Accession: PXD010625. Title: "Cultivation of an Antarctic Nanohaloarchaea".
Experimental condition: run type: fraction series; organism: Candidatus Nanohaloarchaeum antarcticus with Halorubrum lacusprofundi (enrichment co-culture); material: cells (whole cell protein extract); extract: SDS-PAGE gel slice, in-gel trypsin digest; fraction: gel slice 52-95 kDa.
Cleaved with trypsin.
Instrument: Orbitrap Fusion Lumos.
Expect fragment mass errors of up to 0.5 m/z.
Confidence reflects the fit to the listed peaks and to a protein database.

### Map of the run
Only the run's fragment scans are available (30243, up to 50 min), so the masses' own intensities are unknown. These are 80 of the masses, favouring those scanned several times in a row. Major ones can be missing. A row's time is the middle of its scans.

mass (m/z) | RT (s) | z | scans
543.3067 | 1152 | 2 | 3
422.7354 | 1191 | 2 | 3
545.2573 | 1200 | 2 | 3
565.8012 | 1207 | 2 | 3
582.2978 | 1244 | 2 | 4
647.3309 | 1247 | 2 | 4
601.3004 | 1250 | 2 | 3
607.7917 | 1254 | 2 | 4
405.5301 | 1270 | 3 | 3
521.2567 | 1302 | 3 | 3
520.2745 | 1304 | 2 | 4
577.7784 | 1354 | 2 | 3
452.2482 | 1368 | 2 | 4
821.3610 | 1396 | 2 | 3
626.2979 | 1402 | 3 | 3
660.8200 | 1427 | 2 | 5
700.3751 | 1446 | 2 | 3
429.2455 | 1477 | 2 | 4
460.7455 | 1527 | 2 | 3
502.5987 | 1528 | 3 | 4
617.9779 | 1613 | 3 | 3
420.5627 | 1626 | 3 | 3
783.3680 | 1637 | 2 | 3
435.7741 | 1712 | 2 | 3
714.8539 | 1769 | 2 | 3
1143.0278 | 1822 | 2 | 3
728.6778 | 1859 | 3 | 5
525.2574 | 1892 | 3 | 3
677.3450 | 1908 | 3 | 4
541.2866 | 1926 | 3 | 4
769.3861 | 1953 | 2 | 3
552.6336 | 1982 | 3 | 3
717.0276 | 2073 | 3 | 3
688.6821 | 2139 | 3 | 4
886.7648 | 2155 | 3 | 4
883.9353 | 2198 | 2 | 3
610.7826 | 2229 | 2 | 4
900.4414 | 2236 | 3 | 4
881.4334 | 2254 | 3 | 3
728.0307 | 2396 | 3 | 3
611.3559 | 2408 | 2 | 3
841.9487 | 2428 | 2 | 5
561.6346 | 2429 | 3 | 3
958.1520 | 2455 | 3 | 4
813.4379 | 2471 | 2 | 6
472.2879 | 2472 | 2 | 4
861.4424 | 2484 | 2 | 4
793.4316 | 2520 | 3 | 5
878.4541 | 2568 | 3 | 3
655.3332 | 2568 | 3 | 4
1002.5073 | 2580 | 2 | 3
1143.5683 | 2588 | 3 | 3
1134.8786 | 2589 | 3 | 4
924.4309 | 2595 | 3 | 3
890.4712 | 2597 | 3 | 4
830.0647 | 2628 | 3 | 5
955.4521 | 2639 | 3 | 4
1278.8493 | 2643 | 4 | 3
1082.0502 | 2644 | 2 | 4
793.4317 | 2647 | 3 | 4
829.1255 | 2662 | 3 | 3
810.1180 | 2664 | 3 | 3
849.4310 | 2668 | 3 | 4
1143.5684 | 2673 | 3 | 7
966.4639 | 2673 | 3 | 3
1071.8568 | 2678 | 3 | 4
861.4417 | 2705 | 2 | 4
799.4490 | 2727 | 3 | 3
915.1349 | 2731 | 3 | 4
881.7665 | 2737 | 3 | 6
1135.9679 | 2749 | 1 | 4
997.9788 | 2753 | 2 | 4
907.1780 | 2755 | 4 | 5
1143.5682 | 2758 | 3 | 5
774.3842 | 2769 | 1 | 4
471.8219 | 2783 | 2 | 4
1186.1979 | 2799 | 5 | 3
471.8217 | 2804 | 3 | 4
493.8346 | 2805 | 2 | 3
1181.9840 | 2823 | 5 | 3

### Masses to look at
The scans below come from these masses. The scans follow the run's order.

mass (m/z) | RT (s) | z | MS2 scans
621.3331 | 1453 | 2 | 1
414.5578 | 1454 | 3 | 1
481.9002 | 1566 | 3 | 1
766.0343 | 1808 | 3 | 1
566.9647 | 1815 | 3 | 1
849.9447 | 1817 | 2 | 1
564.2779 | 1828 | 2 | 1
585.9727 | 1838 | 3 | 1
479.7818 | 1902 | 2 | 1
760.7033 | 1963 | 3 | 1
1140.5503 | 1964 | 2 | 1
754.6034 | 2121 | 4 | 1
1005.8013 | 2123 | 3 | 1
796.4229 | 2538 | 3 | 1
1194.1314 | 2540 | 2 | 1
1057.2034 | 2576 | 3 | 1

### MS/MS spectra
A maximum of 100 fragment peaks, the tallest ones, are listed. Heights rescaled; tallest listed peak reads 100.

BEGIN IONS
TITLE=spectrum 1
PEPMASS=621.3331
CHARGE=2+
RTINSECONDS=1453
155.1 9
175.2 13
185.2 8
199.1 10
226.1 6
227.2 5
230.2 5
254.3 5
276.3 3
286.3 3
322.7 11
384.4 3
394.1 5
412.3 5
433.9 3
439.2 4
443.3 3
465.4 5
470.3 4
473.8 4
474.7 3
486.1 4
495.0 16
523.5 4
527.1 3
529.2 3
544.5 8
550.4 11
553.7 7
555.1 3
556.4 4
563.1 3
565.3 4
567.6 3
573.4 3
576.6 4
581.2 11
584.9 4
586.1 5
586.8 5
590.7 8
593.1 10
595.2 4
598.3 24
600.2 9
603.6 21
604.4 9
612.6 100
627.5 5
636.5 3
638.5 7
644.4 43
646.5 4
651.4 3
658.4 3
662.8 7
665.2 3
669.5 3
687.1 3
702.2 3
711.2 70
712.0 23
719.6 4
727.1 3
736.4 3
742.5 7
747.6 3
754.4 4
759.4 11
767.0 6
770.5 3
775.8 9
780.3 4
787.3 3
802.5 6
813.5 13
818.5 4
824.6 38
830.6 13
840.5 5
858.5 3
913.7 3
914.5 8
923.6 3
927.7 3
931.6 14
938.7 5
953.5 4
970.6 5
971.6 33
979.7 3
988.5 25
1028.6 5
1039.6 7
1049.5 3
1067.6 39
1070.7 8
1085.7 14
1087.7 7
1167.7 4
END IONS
Candidate sequences:
1. GPVGTADALRER: 0.99
Marked peaks:
* 175.2 = y1 +R
* 573.4 = y4 +LRE
* 644.4 = y5 +A
* 759.4 = y6 +D
* 830.6 = y7 +A
* 931.6 = y8 +T
* 988.5 = y9 +G
* 495.0 = y9++
* 1087.7 = y10 +V
* 593.1 = y11++ +P
* 155.1 = b2 +GP
* 254.3 = b3 +V
* 412.3 = b5 +GT
* 598.3 = b7 +AD
* 669.5 = b8 +A
* 1067.6 = b11 +LRE
* 286.3 = y2-H2O
* 443.3 = y3-NH3
* 813.5 = y7-NH3
* 970.6 = y9-H2O
* 971.6 = y9-NH3
* 1167.7 = y11-NH3
* 394.1 = b5-H2O
* 651.4 = b8-H2O
* 1049.5 = b11-H2O
* 226.1 = a3
* 1039.6 = a11
* 612.6 = precursor-H2O++

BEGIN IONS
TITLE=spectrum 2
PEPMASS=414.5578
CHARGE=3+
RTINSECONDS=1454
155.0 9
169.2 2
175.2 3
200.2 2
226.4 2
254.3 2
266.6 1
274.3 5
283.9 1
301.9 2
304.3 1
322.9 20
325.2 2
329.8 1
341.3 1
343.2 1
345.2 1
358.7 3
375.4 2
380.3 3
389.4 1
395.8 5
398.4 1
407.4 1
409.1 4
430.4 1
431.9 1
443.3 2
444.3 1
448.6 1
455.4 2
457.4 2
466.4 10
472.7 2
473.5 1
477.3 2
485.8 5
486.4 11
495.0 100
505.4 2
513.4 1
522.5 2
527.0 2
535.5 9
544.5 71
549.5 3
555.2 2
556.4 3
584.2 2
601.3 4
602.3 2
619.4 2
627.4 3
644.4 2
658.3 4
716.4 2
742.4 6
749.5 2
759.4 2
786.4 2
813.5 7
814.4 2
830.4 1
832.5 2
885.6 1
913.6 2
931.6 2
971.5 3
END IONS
The same neutral mass as scan 1, in a different charge state and at about the same time. Shared peaks include scan 1's b2, y1, y8 and y9++.
Candidate sequences:
1. GPVGTADALRER: 0.99
Marked peaks:
* 175.2 = y1 +R
* 322.9 = y5++
* 380.3 = y6++ +D
* 931.6 = y8 +TA
* 466.4 = y8++
* 495.0 = y9++ +G
* 544.5 = y10++ +V
* 155.0 = b2 +GP
* 443.3 = y3-NH3
* 556.4 = y4-NH3
* 627.4 = y5-NH3
* 742.4 = y6-NH3
* 971.5 = y9-NH3
* 535.5 = y10-H2O++
* 444.3 = y3-NH3 isotope

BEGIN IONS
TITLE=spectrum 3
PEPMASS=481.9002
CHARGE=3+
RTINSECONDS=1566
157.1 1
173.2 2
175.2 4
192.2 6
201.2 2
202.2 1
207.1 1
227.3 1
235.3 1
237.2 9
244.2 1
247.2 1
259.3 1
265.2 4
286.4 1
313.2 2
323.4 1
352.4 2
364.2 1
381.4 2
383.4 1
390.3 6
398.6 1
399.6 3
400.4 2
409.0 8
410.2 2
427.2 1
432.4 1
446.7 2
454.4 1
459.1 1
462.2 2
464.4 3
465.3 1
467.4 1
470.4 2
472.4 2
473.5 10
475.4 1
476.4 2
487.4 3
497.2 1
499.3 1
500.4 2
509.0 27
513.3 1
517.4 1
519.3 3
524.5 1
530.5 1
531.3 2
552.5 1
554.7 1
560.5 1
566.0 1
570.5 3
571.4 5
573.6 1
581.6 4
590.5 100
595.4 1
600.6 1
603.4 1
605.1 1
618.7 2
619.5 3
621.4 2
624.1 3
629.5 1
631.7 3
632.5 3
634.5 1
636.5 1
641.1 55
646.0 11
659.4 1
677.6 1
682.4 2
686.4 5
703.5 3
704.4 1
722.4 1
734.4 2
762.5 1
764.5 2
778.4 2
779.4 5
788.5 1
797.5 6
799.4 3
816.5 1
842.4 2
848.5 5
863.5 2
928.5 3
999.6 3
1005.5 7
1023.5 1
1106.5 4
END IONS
Candidate sequences:
1. YTYAELGERADR: 0.99
Marked peaks:
* 175.2 = y1 +R
* 646.0 = y5
* 703.5 = y6 +G
* 409.0 = y7++ +L
* 473.5 = y8++ +E
* 509.0 = y9++ +A
* 590.5 = y10++ +Y
* 641.1 = y11++ +T
* 265.2 = b2 +YT
* 799.4 = y7-NH3
* 928.5 = y8-NH3
* 999.6 = y9-NH3
* 237.2 = a2
* 704.4 = y6 isotope

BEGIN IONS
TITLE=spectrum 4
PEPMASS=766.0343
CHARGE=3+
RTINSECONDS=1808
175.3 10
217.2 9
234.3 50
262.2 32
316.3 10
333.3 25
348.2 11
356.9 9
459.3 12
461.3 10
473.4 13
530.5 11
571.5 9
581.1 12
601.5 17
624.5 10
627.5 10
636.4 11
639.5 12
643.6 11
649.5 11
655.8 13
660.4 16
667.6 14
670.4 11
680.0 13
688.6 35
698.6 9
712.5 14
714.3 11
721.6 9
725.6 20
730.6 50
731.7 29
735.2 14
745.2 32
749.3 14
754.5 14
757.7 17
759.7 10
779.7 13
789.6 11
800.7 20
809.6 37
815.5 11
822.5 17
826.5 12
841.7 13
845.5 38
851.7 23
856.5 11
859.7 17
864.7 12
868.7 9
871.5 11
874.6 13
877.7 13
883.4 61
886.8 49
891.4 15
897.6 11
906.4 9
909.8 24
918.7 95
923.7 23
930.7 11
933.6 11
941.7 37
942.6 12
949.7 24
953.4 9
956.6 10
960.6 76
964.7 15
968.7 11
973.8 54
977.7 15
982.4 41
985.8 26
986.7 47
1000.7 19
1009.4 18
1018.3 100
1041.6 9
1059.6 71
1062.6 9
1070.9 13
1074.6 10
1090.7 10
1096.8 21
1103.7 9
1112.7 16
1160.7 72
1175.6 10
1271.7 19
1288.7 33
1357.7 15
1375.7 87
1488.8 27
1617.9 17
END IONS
Candidate sequences:
1. NFAQAM[Oxidation]ELSQTVDDEQGLKR: 0.99
Marked peaks:
* 175.3 = y1 +R
* 473.4 = y4 +GLK
* 601.5 = y5 +Q
* 730.6 = y6 +E
* 845.5 = y7 +D
* 960.6 = y8 +D
* 1059.6 = y9 +V
* 530.5 = y9++
* 1160.7 = y10 +T
* 581.1 = y10++
* 1288.7 = y11 +Q
* 1375.7 = y12 +S
* 688.6 = y12++
* 1488.8 = y13 +L
* 745.2 = y13++
* 1617.9 = y14 +E
* 809.6 = y14++
* 883.4 = y15++ +M[Oxidation]
* 918.7 = y16++ +A
* 982.4 = y17++ +Q
* 1018.3 = y18++ +A
* 262.2 = b2 +NF
* 333.3 = b3 +A
* 461.3 = b4 +Q
* 712.5 = y6-H2O
* 1041.6 = y9-H2O
* 1271.7 = y11-NH3
* 234.3 = a2
* 731.7 = y6 isotope

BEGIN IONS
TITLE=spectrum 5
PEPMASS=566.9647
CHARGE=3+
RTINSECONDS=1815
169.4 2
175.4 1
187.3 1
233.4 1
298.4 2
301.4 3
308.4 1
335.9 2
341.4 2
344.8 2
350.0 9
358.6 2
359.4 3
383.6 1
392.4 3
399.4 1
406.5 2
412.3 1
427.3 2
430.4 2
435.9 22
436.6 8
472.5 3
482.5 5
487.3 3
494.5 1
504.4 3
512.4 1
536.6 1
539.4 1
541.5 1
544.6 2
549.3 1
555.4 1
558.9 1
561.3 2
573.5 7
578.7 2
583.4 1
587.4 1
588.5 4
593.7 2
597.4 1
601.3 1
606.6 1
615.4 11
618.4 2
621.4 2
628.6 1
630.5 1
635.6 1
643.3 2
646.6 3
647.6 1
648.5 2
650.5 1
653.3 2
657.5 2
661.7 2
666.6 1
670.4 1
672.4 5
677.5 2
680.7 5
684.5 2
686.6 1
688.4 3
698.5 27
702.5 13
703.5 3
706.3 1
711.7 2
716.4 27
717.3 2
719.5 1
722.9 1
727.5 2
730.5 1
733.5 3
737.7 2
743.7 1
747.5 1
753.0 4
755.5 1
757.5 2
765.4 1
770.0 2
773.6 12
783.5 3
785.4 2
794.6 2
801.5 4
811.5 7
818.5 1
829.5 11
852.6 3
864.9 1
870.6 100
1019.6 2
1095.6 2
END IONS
Candidate sequences:
1. HYEGQTIPAETIALR: 0.99
Marked peaks:
* 359.4 = y3 +ALR
* 472.5 = y4 +I
* 573.5 = y5 +T
* 702.5 = y6 +E
* 773.6 = y7 +A
* 870.6 = y8 +P
* 435.9 = y8++
* 301.4 = b2 +HY
* 430.4 = b3 +E
* 487.3 = b4 +G
* 615.4 = b5 +Q
* 716.4 = b6 +T
* 829.5 = b7 +I
* 852.6 = y8-H2O
* 350.0 = b6-H2O++
* 811.5 = b7-H2O
* 688.4 = a6
* 703.5 = y6 isotope
* 717.3 = b6 isotope

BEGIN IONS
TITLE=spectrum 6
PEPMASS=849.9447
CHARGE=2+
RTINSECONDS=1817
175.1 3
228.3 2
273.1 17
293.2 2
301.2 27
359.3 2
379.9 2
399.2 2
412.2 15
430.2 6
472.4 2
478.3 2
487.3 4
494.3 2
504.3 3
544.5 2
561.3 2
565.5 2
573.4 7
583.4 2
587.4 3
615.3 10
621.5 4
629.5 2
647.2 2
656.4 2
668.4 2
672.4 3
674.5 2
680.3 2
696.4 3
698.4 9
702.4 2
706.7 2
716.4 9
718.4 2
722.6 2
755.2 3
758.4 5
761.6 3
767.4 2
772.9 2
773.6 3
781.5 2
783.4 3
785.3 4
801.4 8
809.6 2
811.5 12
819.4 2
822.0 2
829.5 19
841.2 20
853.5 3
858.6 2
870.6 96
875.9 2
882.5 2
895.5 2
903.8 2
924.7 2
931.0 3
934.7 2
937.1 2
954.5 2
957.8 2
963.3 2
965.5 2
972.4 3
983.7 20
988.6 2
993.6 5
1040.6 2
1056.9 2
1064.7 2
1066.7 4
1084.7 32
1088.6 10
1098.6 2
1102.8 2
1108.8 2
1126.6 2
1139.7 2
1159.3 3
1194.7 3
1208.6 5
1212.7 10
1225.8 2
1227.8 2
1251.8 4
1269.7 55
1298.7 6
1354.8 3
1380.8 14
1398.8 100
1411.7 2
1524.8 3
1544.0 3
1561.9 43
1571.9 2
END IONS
Same neutral mass as scan 5, at another charge and at about the same time. Shared peaks include scan 5's b6, b7, y3, y4, y5, y6, y7 and y8.
Candidate sequences:
1. HYEGQTIPAETIALR: 0.99
Marked peaks:
* 175.1 = y1 +R
* 359.3 = y3 +AL
* 472.4 = y4 +I
* 573.4 = y5 +T
* 702.4 = y6 +E
* 773.6 = y7 +A
* 870.6 = y8 +P
* 983.7 = y9 +I
* 1084.7 = y10 +T
* 1212.7 = y11 +Q
* 1269.7 = y12 +G
* 1398.8 = y13 +E
* 1561.9 = y14 +Y
* 781.5 = y14++
* 301.2 = b2 +HY
* 430.2 = b3 +E
* 487.3 = b4 +G
* 615.3 = b5 +Q
* 716.4 = b6 +T
* 829.5 = b7 +I
* 1126.6 = b10 +PAE
* 1411.7 = b13 +TIA
* 1524.8 = b14 +L
* 853.5 = y8-NH3
* 1066.7 = y10-H2O
* 1194.7 = y11-H2O
* 1251.8 = y12-H2O
* 1380.8 = y13-H2O
* 1544.0 = y14-H2O
* 412.2 = b3-H2O
* 698.4 = b6-H2O
* 811.5 = b7-H2O
* 273.1 = a2
* 587.4 = a5
* 801.4 = a7
* 841.2 = precursor-H2O++

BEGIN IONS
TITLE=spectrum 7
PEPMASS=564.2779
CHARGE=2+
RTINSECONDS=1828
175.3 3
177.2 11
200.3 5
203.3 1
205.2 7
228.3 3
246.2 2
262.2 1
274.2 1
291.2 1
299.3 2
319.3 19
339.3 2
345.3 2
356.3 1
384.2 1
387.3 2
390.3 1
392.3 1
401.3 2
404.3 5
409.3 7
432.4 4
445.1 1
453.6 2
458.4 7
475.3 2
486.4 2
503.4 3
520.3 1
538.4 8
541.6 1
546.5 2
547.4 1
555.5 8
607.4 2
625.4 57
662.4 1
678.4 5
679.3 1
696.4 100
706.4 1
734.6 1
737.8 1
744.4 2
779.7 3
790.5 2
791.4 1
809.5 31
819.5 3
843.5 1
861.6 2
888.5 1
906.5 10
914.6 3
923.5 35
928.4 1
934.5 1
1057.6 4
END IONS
Candidate sequences:
1. GFNLASEYAR: 0.99
Marked peaks:
* 175.3 = y1 +R
* 409.3 = y3 +YA
* 538.4 = y4 +E
* 625.4 = y5 +S
* 696.4 = y6 +A
* 809.5 = y7 +L
* 923.5 = y8 +N
* 205.2 = b2 +GF
* 319.3 = b3 +N
* 432.4 = b4 +L
* 503.4 = b5 +A
* 228.3 = y2-H2O
* 678.4 = y6-H2O
* 906.5 = y8-NH3
* 486.4 = b5-NH3
* 177.2 = a2
* 404.3 = a4
* 555.5 = precursor-H2O++
* 679.3 = y6-H2O isotope

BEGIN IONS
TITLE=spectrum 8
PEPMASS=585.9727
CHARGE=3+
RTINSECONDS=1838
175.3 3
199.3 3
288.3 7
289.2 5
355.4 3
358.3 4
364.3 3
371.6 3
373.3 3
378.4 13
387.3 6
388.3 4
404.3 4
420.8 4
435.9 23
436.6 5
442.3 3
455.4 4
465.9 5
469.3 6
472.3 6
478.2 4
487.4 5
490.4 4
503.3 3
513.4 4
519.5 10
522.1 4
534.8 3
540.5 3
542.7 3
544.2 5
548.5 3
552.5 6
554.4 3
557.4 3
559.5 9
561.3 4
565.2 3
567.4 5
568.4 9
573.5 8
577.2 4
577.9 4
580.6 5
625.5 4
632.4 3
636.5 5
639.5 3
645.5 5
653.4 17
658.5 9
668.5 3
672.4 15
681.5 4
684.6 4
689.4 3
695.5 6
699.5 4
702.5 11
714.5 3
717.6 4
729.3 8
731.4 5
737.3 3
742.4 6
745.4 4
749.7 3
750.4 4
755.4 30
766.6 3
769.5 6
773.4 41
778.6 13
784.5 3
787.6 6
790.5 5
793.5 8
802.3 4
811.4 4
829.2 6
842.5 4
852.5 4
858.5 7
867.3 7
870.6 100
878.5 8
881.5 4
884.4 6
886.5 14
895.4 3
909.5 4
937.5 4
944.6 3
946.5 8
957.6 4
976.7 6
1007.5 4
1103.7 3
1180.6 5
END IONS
Candidate sequences:
1. [Carbamidomethyl]-HYEGQTIPAETIALR: 0.50
2. H[Carbamidomethyl]YEGQTIPAETIALR: 0.20
3. HYE[Carbamidomethyl]GQTIPAETIALR: 0.05
4. none of these: 0.25
The peaks do not settle the modification site.
Marked peaks, taking the likeliest candidate:
* 175.3 = y1 +R
* 288.3 = y2 +L
* 472.3 = y4 +IA
* 573.5 = y5 +T
* 702.5 = y6 +E
* 870.6 = y8 +PA
* 435.9 = y8++
* 358.3 = b2 +[Carbamidomethyl]-HY
* 544.2 = b4 +EG
* 672.4 = b5 +Q
* 886.5 = b7 +TI
* 455.4 = y4-NH3
* 755.4 = b6-H2O
* 378.4 = y7-H2O++ or b6-H2O++
* 773.4 = b6 or y7

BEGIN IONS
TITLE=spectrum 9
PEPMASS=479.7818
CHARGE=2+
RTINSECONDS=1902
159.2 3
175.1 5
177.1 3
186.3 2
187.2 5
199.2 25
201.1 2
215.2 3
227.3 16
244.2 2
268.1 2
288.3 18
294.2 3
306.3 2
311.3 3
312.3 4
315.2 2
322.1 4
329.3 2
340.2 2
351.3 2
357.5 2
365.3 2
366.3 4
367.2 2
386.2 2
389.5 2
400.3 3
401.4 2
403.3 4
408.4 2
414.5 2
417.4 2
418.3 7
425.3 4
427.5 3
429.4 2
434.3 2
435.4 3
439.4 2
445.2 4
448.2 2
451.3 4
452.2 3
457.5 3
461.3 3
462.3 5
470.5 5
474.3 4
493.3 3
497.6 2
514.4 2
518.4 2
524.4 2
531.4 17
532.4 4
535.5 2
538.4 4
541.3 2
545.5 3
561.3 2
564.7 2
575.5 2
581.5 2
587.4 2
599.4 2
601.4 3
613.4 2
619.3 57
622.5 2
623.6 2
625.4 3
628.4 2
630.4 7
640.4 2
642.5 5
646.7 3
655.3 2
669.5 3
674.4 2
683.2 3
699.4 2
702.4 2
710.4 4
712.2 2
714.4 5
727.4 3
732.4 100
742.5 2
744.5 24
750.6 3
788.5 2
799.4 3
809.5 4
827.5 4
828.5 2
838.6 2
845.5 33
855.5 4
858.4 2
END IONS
Candidate sequences:
1. LLISEDLR: 0.99
Marked peaks:
* 175.1 = y1 +R
* 288.3 = y2 +L
* 403.3 = y3 +D
* 619.3 = y5 +SE
* 732.4 = y6 +I
* 845.5 = y7 +L
* 227.3 = b2 +LL
* 386.2 = y3-NH3
* 601.4 = y5-H2O
* 714.4 = y6-H2O
* 538.4 = b5-H2O
* 199.2 = a2
* 312.3 = a3

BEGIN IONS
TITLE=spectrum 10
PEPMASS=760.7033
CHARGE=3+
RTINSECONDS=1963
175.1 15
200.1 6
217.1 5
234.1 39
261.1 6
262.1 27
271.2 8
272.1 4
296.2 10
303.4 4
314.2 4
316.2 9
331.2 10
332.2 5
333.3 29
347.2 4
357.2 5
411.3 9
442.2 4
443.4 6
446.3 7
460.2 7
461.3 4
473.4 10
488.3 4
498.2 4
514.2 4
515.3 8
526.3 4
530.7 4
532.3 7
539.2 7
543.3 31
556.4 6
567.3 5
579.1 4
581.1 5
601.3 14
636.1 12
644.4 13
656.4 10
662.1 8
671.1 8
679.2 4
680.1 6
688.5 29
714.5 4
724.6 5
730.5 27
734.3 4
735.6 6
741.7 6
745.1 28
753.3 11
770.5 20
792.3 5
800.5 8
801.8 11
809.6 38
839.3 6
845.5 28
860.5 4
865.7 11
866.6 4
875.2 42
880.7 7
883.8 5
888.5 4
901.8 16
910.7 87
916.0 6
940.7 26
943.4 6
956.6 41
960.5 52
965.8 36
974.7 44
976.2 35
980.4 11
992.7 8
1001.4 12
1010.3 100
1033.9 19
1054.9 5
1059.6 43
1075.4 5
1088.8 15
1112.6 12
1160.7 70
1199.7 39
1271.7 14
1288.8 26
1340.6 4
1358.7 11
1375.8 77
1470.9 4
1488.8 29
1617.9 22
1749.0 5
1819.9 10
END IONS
Against scan 4, this peptide measures about 15.99 Da lighter. Recurring here: scan 4's y10++, y11, y12, y12++, y13, y13++, y14 and y14++. Moved by the same mass, divided by the ion's charge: that scan's y15++ to 875.2, y16++ to 910.7, y17++ to 974.7, y18++ to 1010.3.
Candidate sequences:
1. NFAQAMELSQTVDDEQGLKR: 0.99
Marked peaks:
* 175.1 = y1 +R
* 303.4 = y2 +K
* 473.4 = y4 +GL
* 730.5 = y6 +EQ
* 845.5 = y7 +D
* 960.5 = y8 +D
* 1059.6 = y9 +V
* 1160.7 = y10 +T
* 581.1 = y10++
* 1288.8 = y11 +Q
* 1375.8 = y12 +S
* 688.5 = y12++
* 1488.8 = y13 +L
* 745.1 = y13++
* 1617.9 = y14 +E
* 809.6 = y14++
* 1749.0 = y15 +M
* 875.2 = y15++
* 1819.9 = y16 +A
* 910.7 = y16++
* 974.7 = y17++ +Q
* 1010.3 = y18++ +A
* 262.1 = b2 +NF
* 333.3 = b3 +A
* 461.3 = b4 +Q
* 532.3 = b5 +A
* 792.3 = b7 +ME
* 992.7 = b9 +LS
* 1271.7 = y11-NH3
* 636.1 = y11-H2O++
* 800.5 = y14-H2O++
* 965.8 = y17-H2O++
* 316.2 = b3-NH3
* 443.4 = b4-H2O
* 514.2 = b5-H2O
* 515.3 = b5-NH3
* 888.5 = b8-NH3
* 980.4 = b18-H2O++
* 234.1 = a2

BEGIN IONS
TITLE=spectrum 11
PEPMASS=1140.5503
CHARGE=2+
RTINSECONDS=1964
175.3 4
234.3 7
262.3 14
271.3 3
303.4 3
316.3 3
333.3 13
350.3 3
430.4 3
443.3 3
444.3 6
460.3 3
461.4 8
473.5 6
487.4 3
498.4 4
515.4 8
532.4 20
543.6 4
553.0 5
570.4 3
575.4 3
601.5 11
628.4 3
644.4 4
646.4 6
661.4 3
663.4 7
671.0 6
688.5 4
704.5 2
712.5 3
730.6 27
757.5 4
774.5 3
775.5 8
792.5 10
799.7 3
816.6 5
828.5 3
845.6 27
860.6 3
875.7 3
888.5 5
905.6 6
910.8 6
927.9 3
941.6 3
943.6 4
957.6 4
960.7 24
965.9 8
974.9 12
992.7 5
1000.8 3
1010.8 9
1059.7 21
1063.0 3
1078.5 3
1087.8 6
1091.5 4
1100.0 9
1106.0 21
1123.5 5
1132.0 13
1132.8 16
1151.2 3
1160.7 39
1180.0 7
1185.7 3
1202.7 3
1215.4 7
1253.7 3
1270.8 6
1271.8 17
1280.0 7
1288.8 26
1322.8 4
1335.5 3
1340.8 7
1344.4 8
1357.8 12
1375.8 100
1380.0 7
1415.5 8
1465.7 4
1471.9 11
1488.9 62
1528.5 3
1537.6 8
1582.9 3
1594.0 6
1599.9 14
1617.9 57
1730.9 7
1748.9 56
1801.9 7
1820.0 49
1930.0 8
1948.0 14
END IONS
The same neutral mass as scan 10, in a different charge state and at about the same time. Recurring here: that scan's y11, y12, y12++, y13, y14, y15, y16 and y17++.
Candidate sequences:
1. NFAQAMELSQTVDDEQGLKR: 0.99
Marked peaks:
* 175.3 = y1 +R
* 303.4 = y2 +K
* 473.5 = y4 +GL
* 601.5 = y5 +Q
* 730.6 = y6 +E
* 845.6 = y7 +D
* 960.7 = y8 +D
* 1059.7 = y9 +V
* 1160.7 = y10 +T
* 1288.8 = y11 +Q
* 1375.8 = y12 +S
* 688.5 = y12++
* 1488.9 = y13 +L
* 1617.9 = y14 +E
* 1748.9 = y15 +M
* 1820.0 = y16 +A
* 1948.0 = y17 +Q
* 974.9 = y17++
* 262.3 = b2 +NF
* 333.3 = b3 +A
* 461.4 = b4 +Q
* 532.4 = b5 +A
* 663.4 = b6 +M
* 792.5 = b7 +E
* 905.6 = b8 +L
* 992.7 = b9 +S
* 712.5 = y6-H2O
* 828.5 = y7-NH3
* 943.6 = y8-NH3
* 1270.8 = y11-H2O
* 1271.8 = y11-NH3
* 1357.8 = y12-H2O
* 1471.9 = y13-NH3
* 1599.9 = y14-H2O
* 1730.9 = y15-H2O
* 1801.9 = y16-H2O
* 1930.0 = y17-H2O
* 965.9 = y17-H2O++
* 316.3 = b3-NH3
* 443.3 = b4-H2O
* 444.3 = b4-NH3
* 515.4 = b5-NH3
* 646.4 = b6-NH3
* 774.5 = b7-H2O
* 775.5 = b7-NH3
* 888.5 = b8-NH3
* 234.3 = a2

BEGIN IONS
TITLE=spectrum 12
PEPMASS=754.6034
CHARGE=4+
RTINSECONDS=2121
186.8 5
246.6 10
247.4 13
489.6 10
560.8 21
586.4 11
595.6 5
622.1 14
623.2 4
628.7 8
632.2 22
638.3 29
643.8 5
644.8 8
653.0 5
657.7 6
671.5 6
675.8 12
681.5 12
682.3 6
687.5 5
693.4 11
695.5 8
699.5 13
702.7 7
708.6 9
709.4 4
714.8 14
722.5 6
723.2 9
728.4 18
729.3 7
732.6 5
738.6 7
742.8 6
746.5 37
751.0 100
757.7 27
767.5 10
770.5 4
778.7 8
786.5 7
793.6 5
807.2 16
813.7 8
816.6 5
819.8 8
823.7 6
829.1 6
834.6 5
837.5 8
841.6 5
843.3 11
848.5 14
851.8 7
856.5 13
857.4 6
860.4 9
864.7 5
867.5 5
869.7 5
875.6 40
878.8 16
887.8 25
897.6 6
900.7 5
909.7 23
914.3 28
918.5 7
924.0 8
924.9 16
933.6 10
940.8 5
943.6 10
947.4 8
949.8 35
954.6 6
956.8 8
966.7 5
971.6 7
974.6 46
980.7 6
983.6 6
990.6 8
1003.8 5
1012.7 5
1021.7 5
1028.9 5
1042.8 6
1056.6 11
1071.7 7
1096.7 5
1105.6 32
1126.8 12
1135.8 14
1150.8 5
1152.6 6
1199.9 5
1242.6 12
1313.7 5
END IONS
Candidate sequences:
1. EC[Carbamidomethyl]GKEISEGKADVVEAAHMVEWAAGDAR: 0.99
Marked peaks:
* 746.5 = y7
* 875.6 = y8 +E
* 974.6 = y9 +V
* 1105.6 = y10 +M
* 1242.6 = y11 +H
* 622.1 = y11++
* 1313.7 = y12 +A
* 807.2 = y15++ +VEA
* 856.5 = y16++ +V
* 914.3 = y17++ +D
* 949.8 = y18++ +A
* 767.5 = y22+++
* 909.7 = y26+++
* 933.6 = b8
* 990.6 = b9 +G
* 653.0 = b12++ +KAD
* 816.6 = b15++ +VVE
* 887.8 = b17++ +AA
* 1021.7 = b19++ +HM
* 681.5 = b19+++
* 714.8 = b20+++ +V
* 1135.8 = b21++ +E
* 819.8 = b22+++ +W
* 728.4 = y7-H2O
* 699.5 = b6-H2O
* 786.5 = b7-H2O
* 878.8 = b17-H2O++
* 1126.8 = b21-H2O++
* 757.7 = y14++ or b21+++
* 729.3 = y7-H2O isotope

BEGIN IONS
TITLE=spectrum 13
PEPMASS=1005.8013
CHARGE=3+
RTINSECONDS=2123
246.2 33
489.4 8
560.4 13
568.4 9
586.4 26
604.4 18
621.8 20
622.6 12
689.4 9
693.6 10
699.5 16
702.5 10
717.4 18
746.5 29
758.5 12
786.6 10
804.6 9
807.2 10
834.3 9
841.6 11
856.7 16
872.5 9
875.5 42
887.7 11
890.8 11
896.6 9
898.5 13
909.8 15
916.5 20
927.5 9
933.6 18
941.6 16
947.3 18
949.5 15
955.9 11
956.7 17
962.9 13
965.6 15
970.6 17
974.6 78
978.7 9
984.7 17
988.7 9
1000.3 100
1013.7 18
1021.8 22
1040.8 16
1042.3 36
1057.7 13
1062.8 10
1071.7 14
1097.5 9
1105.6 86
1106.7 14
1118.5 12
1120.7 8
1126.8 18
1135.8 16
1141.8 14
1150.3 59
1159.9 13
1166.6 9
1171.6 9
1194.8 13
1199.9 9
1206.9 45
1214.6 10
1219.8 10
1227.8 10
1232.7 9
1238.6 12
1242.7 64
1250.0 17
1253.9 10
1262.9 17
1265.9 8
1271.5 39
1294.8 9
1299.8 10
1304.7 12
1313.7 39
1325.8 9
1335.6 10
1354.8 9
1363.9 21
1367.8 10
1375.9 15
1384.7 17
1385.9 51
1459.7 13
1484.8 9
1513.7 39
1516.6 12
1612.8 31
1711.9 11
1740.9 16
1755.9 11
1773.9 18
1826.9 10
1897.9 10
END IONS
The same neutral mass as scan 12, in a different charge state and at about the same time. Shared peaks include scan 12's y8, y9, y10, y11, y12, y15++, y16++ and y18++.
Candidate sequences:
1. EC[Carbamidomethyl]GKEISEGKADVVEAAHMVEWAAGDAR: 0.99
Marked peaks:
* 246.2 = y2 +AR
* 489.4 = y5 +AGD
* 560.4 = y6 +A
* 746.5 = y7 +W
* 875.5 = y8 +E
* 974.6 = y9 +V
* 1105.6 = y10 +M
* 1242.7 = y11 +H
* 1313.7 = y12 +A
* 1384.7 = y13 +A
* 1513.7 = y14 +E
* 1612.8 = y15 +V
* 807.2 = y15++
* 1711.9 = y16 +V
* 856.7 = y16++
* 1826.9 = y17 +D
* 1897.9 = y18 +A
* 949.5 = y18++
* 1013.7 = y19++ +K
* 1042.3 = y20++ +G
* 1150.3 = y22++ +SE
* 1206.9 = y23++ +I
* 1271.5 = y24++ +E
* 890.8 = y25+++ +K
* 1363.9 = y26++ +G
* 604.4 = b5
* 717.4 = b6 +I
* 804.6 = b7 +S
* 933.6 = b8 +E
* 1304.7 = b12
* 702.5 = b13++ +V
* 1773.9 = b17
* 887.7 = b17++
* 1021.8 = b19++ +HM
* 1135.8 = b21++ +VE
* 1299.8 = b24++ +WAA
* 1385.9 = b26++ +GD
* 699.5 = b6-H2O
* 1171.6 = b11-H2O
* 1484.8 = b14-H2O
* 1755.9 = b17-H2O
* 1126.8 = b21-H2O++
* 1219.8 = b22-H2O++

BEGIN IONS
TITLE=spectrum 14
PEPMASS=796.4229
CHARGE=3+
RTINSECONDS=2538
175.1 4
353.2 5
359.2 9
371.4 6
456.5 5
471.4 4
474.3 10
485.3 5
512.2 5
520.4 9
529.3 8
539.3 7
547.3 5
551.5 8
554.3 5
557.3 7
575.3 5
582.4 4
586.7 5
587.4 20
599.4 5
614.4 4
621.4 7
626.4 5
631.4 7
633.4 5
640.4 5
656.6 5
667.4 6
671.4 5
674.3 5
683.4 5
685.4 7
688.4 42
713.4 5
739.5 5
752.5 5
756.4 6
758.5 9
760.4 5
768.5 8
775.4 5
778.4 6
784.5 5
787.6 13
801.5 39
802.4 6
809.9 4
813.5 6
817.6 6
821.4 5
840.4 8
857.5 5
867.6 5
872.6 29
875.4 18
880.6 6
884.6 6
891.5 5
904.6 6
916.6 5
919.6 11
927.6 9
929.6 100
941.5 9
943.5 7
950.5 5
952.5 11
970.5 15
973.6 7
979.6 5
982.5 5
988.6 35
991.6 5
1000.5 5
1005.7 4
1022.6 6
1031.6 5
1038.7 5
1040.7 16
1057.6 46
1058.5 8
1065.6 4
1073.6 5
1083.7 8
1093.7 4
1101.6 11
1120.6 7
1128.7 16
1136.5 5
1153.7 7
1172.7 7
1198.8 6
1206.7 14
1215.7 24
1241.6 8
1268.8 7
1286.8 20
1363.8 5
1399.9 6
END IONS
Candidate sequences:
1. LSSTWGAGDIIASAQGALTLDAIR: 0.99
Marked peaks:
* 175.1 = y1 +R
* 359.2 = y3 +AI
* 474.3 = y4 +D
* 587.4 = y5 +L
* 688.4 = y6 +T
* 801.5 = y7 +L
* 872.6 = y8 +A
* 929.6 = y9 +G
* 1057.6 = y10 +Q
* 1128.7 = y11 +A
* 1215.7 = y12 +S
* 1286.8 = y13 +A
* 1399.9 = y14 +I
* 575.3 = b5
* 760.4 = b8 +GAG
* 875.4 = b9 +D
* 988.6 = b10 +I
* 1101.6 = b11 +I
* 551.5 = b11++
* 1172.7 = b12 +A
* 758.5 = b16++
* 784.5 = y7-NH3
* 1040.7 = y10-NH3
* 557.3 = b5-H2O
* 685.4 = b7-H2O
* 970.5 = b10-H2O
* 802.4 = y7 isotope
* 1058.5 = y10 isotope

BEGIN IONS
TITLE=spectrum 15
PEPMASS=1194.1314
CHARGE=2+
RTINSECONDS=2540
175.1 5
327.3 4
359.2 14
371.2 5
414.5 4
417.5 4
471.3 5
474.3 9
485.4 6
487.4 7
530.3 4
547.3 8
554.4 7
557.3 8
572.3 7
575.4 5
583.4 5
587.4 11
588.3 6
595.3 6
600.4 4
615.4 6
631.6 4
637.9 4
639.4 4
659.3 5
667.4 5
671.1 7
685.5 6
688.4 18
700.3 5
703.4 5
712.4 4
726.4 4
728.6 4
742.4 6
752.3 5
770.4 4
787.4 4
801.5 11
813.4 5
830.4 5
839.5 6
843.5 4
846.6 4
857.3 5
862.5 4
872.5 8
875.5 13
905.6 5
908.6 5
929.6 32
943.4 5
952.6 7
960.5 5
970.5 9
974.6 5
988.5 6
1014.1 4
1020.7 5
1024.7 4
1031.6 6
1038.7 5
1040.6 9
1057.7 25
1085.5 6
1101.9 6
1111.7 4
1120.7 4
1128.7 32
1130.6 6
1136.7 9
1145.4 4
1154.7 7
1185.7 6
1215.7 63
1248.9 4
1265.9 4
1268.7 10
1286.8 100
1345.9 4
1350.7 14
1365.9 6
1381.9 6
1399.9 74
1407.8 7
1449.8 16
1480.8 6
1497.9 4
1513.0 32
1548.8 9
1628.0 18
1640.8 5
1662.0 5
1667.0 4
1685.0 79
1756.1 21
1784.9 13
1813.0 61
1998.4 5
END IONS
Same neutral mass as scan 14, at another charge and at about the same time. Recurring here: scan 14's y7, y8, y9, y10, y11, y12, y13 and y14.
Candidate sequences:
1. LSSTWGAGDIIASAQGALTLDAIR: 0.99
Marked peaks:
* 175.1 = y1 +R
* 359.2 = y3 +AI
* 474.3 = y4 +D
* 587.4 = y5 +L
* 688.4 = y6 +T
* 801.5 = y7 +L
* 872.5 = y8 +A
* 929.6 = y9 +G
* 1057.7 = y10 +Q
* 1128.7 = y11 +A
* 1215.7 = y12 +S
* 1286.8 = y13 +A
* 1399.9 = y14 +I
* 1513.0 = y15 +I
* 1628.0 = y16 +D
* 1685.0 = y17 +G
* 1756.1 = y18 +A
* 1813.0 = y19 +G
* 575.4 = b5
* 703.4 = b7 +GA
* 875.5 = b9 +GD
* 988.5 = b10 +I
* 1040.6 = y10-NH3
* 1111.7 = y11-NH3
* 1268.7 = y13-H2O
* 1381.9 = y14-H2O
* 1667.0 = y17-H2O
* 371.2 = b4-H2O
* 557.3 = b5-H2O
* 615.4 = b6-NH3
* 685.5 = b7-H2O
* 742.4 = b8-H2O
* 970.5 = b10-H2O
* 1154.7 = b12-H2O
* 547.3 = a5
* 960.5 = a10

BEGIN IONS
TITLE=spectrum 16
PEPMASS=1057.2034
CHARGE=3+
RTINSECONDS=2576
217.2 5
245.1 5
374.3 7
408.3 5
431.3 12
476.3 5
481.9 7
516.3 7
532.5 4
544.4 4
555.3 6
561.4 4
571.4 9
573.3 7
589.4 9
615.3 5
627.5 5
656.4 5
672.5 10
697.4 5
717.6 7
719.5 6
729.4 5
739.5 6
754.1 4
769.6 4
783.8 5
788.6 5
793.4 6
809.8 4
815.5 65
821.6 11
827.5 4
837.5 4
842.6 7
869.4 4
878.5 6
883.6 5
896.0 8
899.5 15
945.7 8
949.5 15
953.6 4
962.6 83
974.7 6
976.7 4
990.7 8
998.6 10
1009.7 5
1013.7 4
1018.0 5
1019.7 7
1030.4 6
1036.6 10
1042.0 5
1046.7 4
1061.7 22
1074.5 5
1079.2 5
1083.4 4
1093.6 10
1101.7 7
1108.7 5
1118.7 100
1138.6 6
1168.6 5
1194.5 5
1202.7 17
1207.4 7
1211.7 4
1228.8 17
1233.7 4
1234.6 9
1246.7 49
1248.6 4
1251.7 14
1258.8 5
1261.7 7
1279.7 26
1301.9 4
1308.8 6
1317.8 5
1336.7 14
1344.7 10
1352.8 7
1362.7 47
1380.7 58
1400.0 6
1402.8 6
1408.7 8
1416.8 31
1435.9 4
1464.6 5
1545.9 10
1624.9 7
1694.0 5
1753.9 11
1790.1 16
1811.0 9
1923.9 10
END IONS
Candidate sequences:
1. EIEAGALHGASGWTPFEGLQGVFPELTTVR: 0.98
Marked peaks:
* 476.3 = y4
* 589.4 = y5 +L
* 815.5 = y7 +PE
* 408.3 = y7++
* 962.6 = y8 +F
* 481.9 = y8++
* 1061.7 = y9 +V
* 1118.7 = y10 +G
* 1246.7 = y11 +Q
* 1416.8 = y13 +GL
* 1545.9 = y14 +E
* 1790.1 = y16 +PF
* 821.6 = b8
* 878.5 = b9 +G
* 949.5 = b10 +A
* 1036.6 = b11 +S
* 1093.6 = b12 +G
* 1279.7 = b13 +W
* 1380.7 = b14 +T
* 739.5 = b15++ +P
* 1624.9 = b16 +F
* 1753.9 = b17 +E
* 1811.0 = b18 +G
* 1923.9 = b19 +L
* 1101.7 = y10-NH3
* 1228.8 = y11-H2O
* 1234.6 = y23-H2O++
* 1261.7 = b13-H2O
* 1362.7 = b14-H2O
* 656.4 = a7
* 1251.7 = a13
* 571.4 = y5-H2O or b6

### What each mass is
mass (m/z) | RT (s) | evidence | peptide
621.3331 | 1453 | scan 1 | GPVGTADALRER
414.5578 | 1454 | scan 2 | GPVGTADALRER
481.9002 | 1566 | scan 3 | YTYAELGERADR
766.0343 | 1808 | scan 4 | NFAQAM[Oxidation]ELSQTVDDEQGLKR
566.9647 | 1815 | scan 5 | HYEGQTIPAETIALR
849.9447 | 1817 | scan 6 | HYEGQTIPAETIALR
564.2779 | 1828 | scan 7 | GFNLASEYAR
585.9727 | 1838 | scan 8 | [Carbamidomethyl]-HYEGQTIPAETIALR (only a guess)
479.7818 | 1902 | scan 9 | LLISEDLR
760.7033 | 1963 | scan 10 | NFAQAMELSQTVDDEQGLKR
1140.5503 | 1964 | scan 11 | NFAQAMELSQTVDDEQGLKR
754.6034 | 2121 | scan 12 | EC[Carbamidomethyl]GKEISEGKADVVEAAHMVEWAAGDAR
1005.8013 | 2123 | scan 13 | EC[Carbamidomethyl]GKEISEGKADVVEAAHMVEWAAGDAR
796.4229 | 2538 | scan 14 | LSSTWGAGDIIASAQGALTLDAIR
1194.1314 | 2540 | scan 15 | LSSTWGAGDIIASAQGALTLDAIR
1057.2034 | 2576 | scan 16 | EIEAGALHGASGWTPFEGLQGVFPELTTVR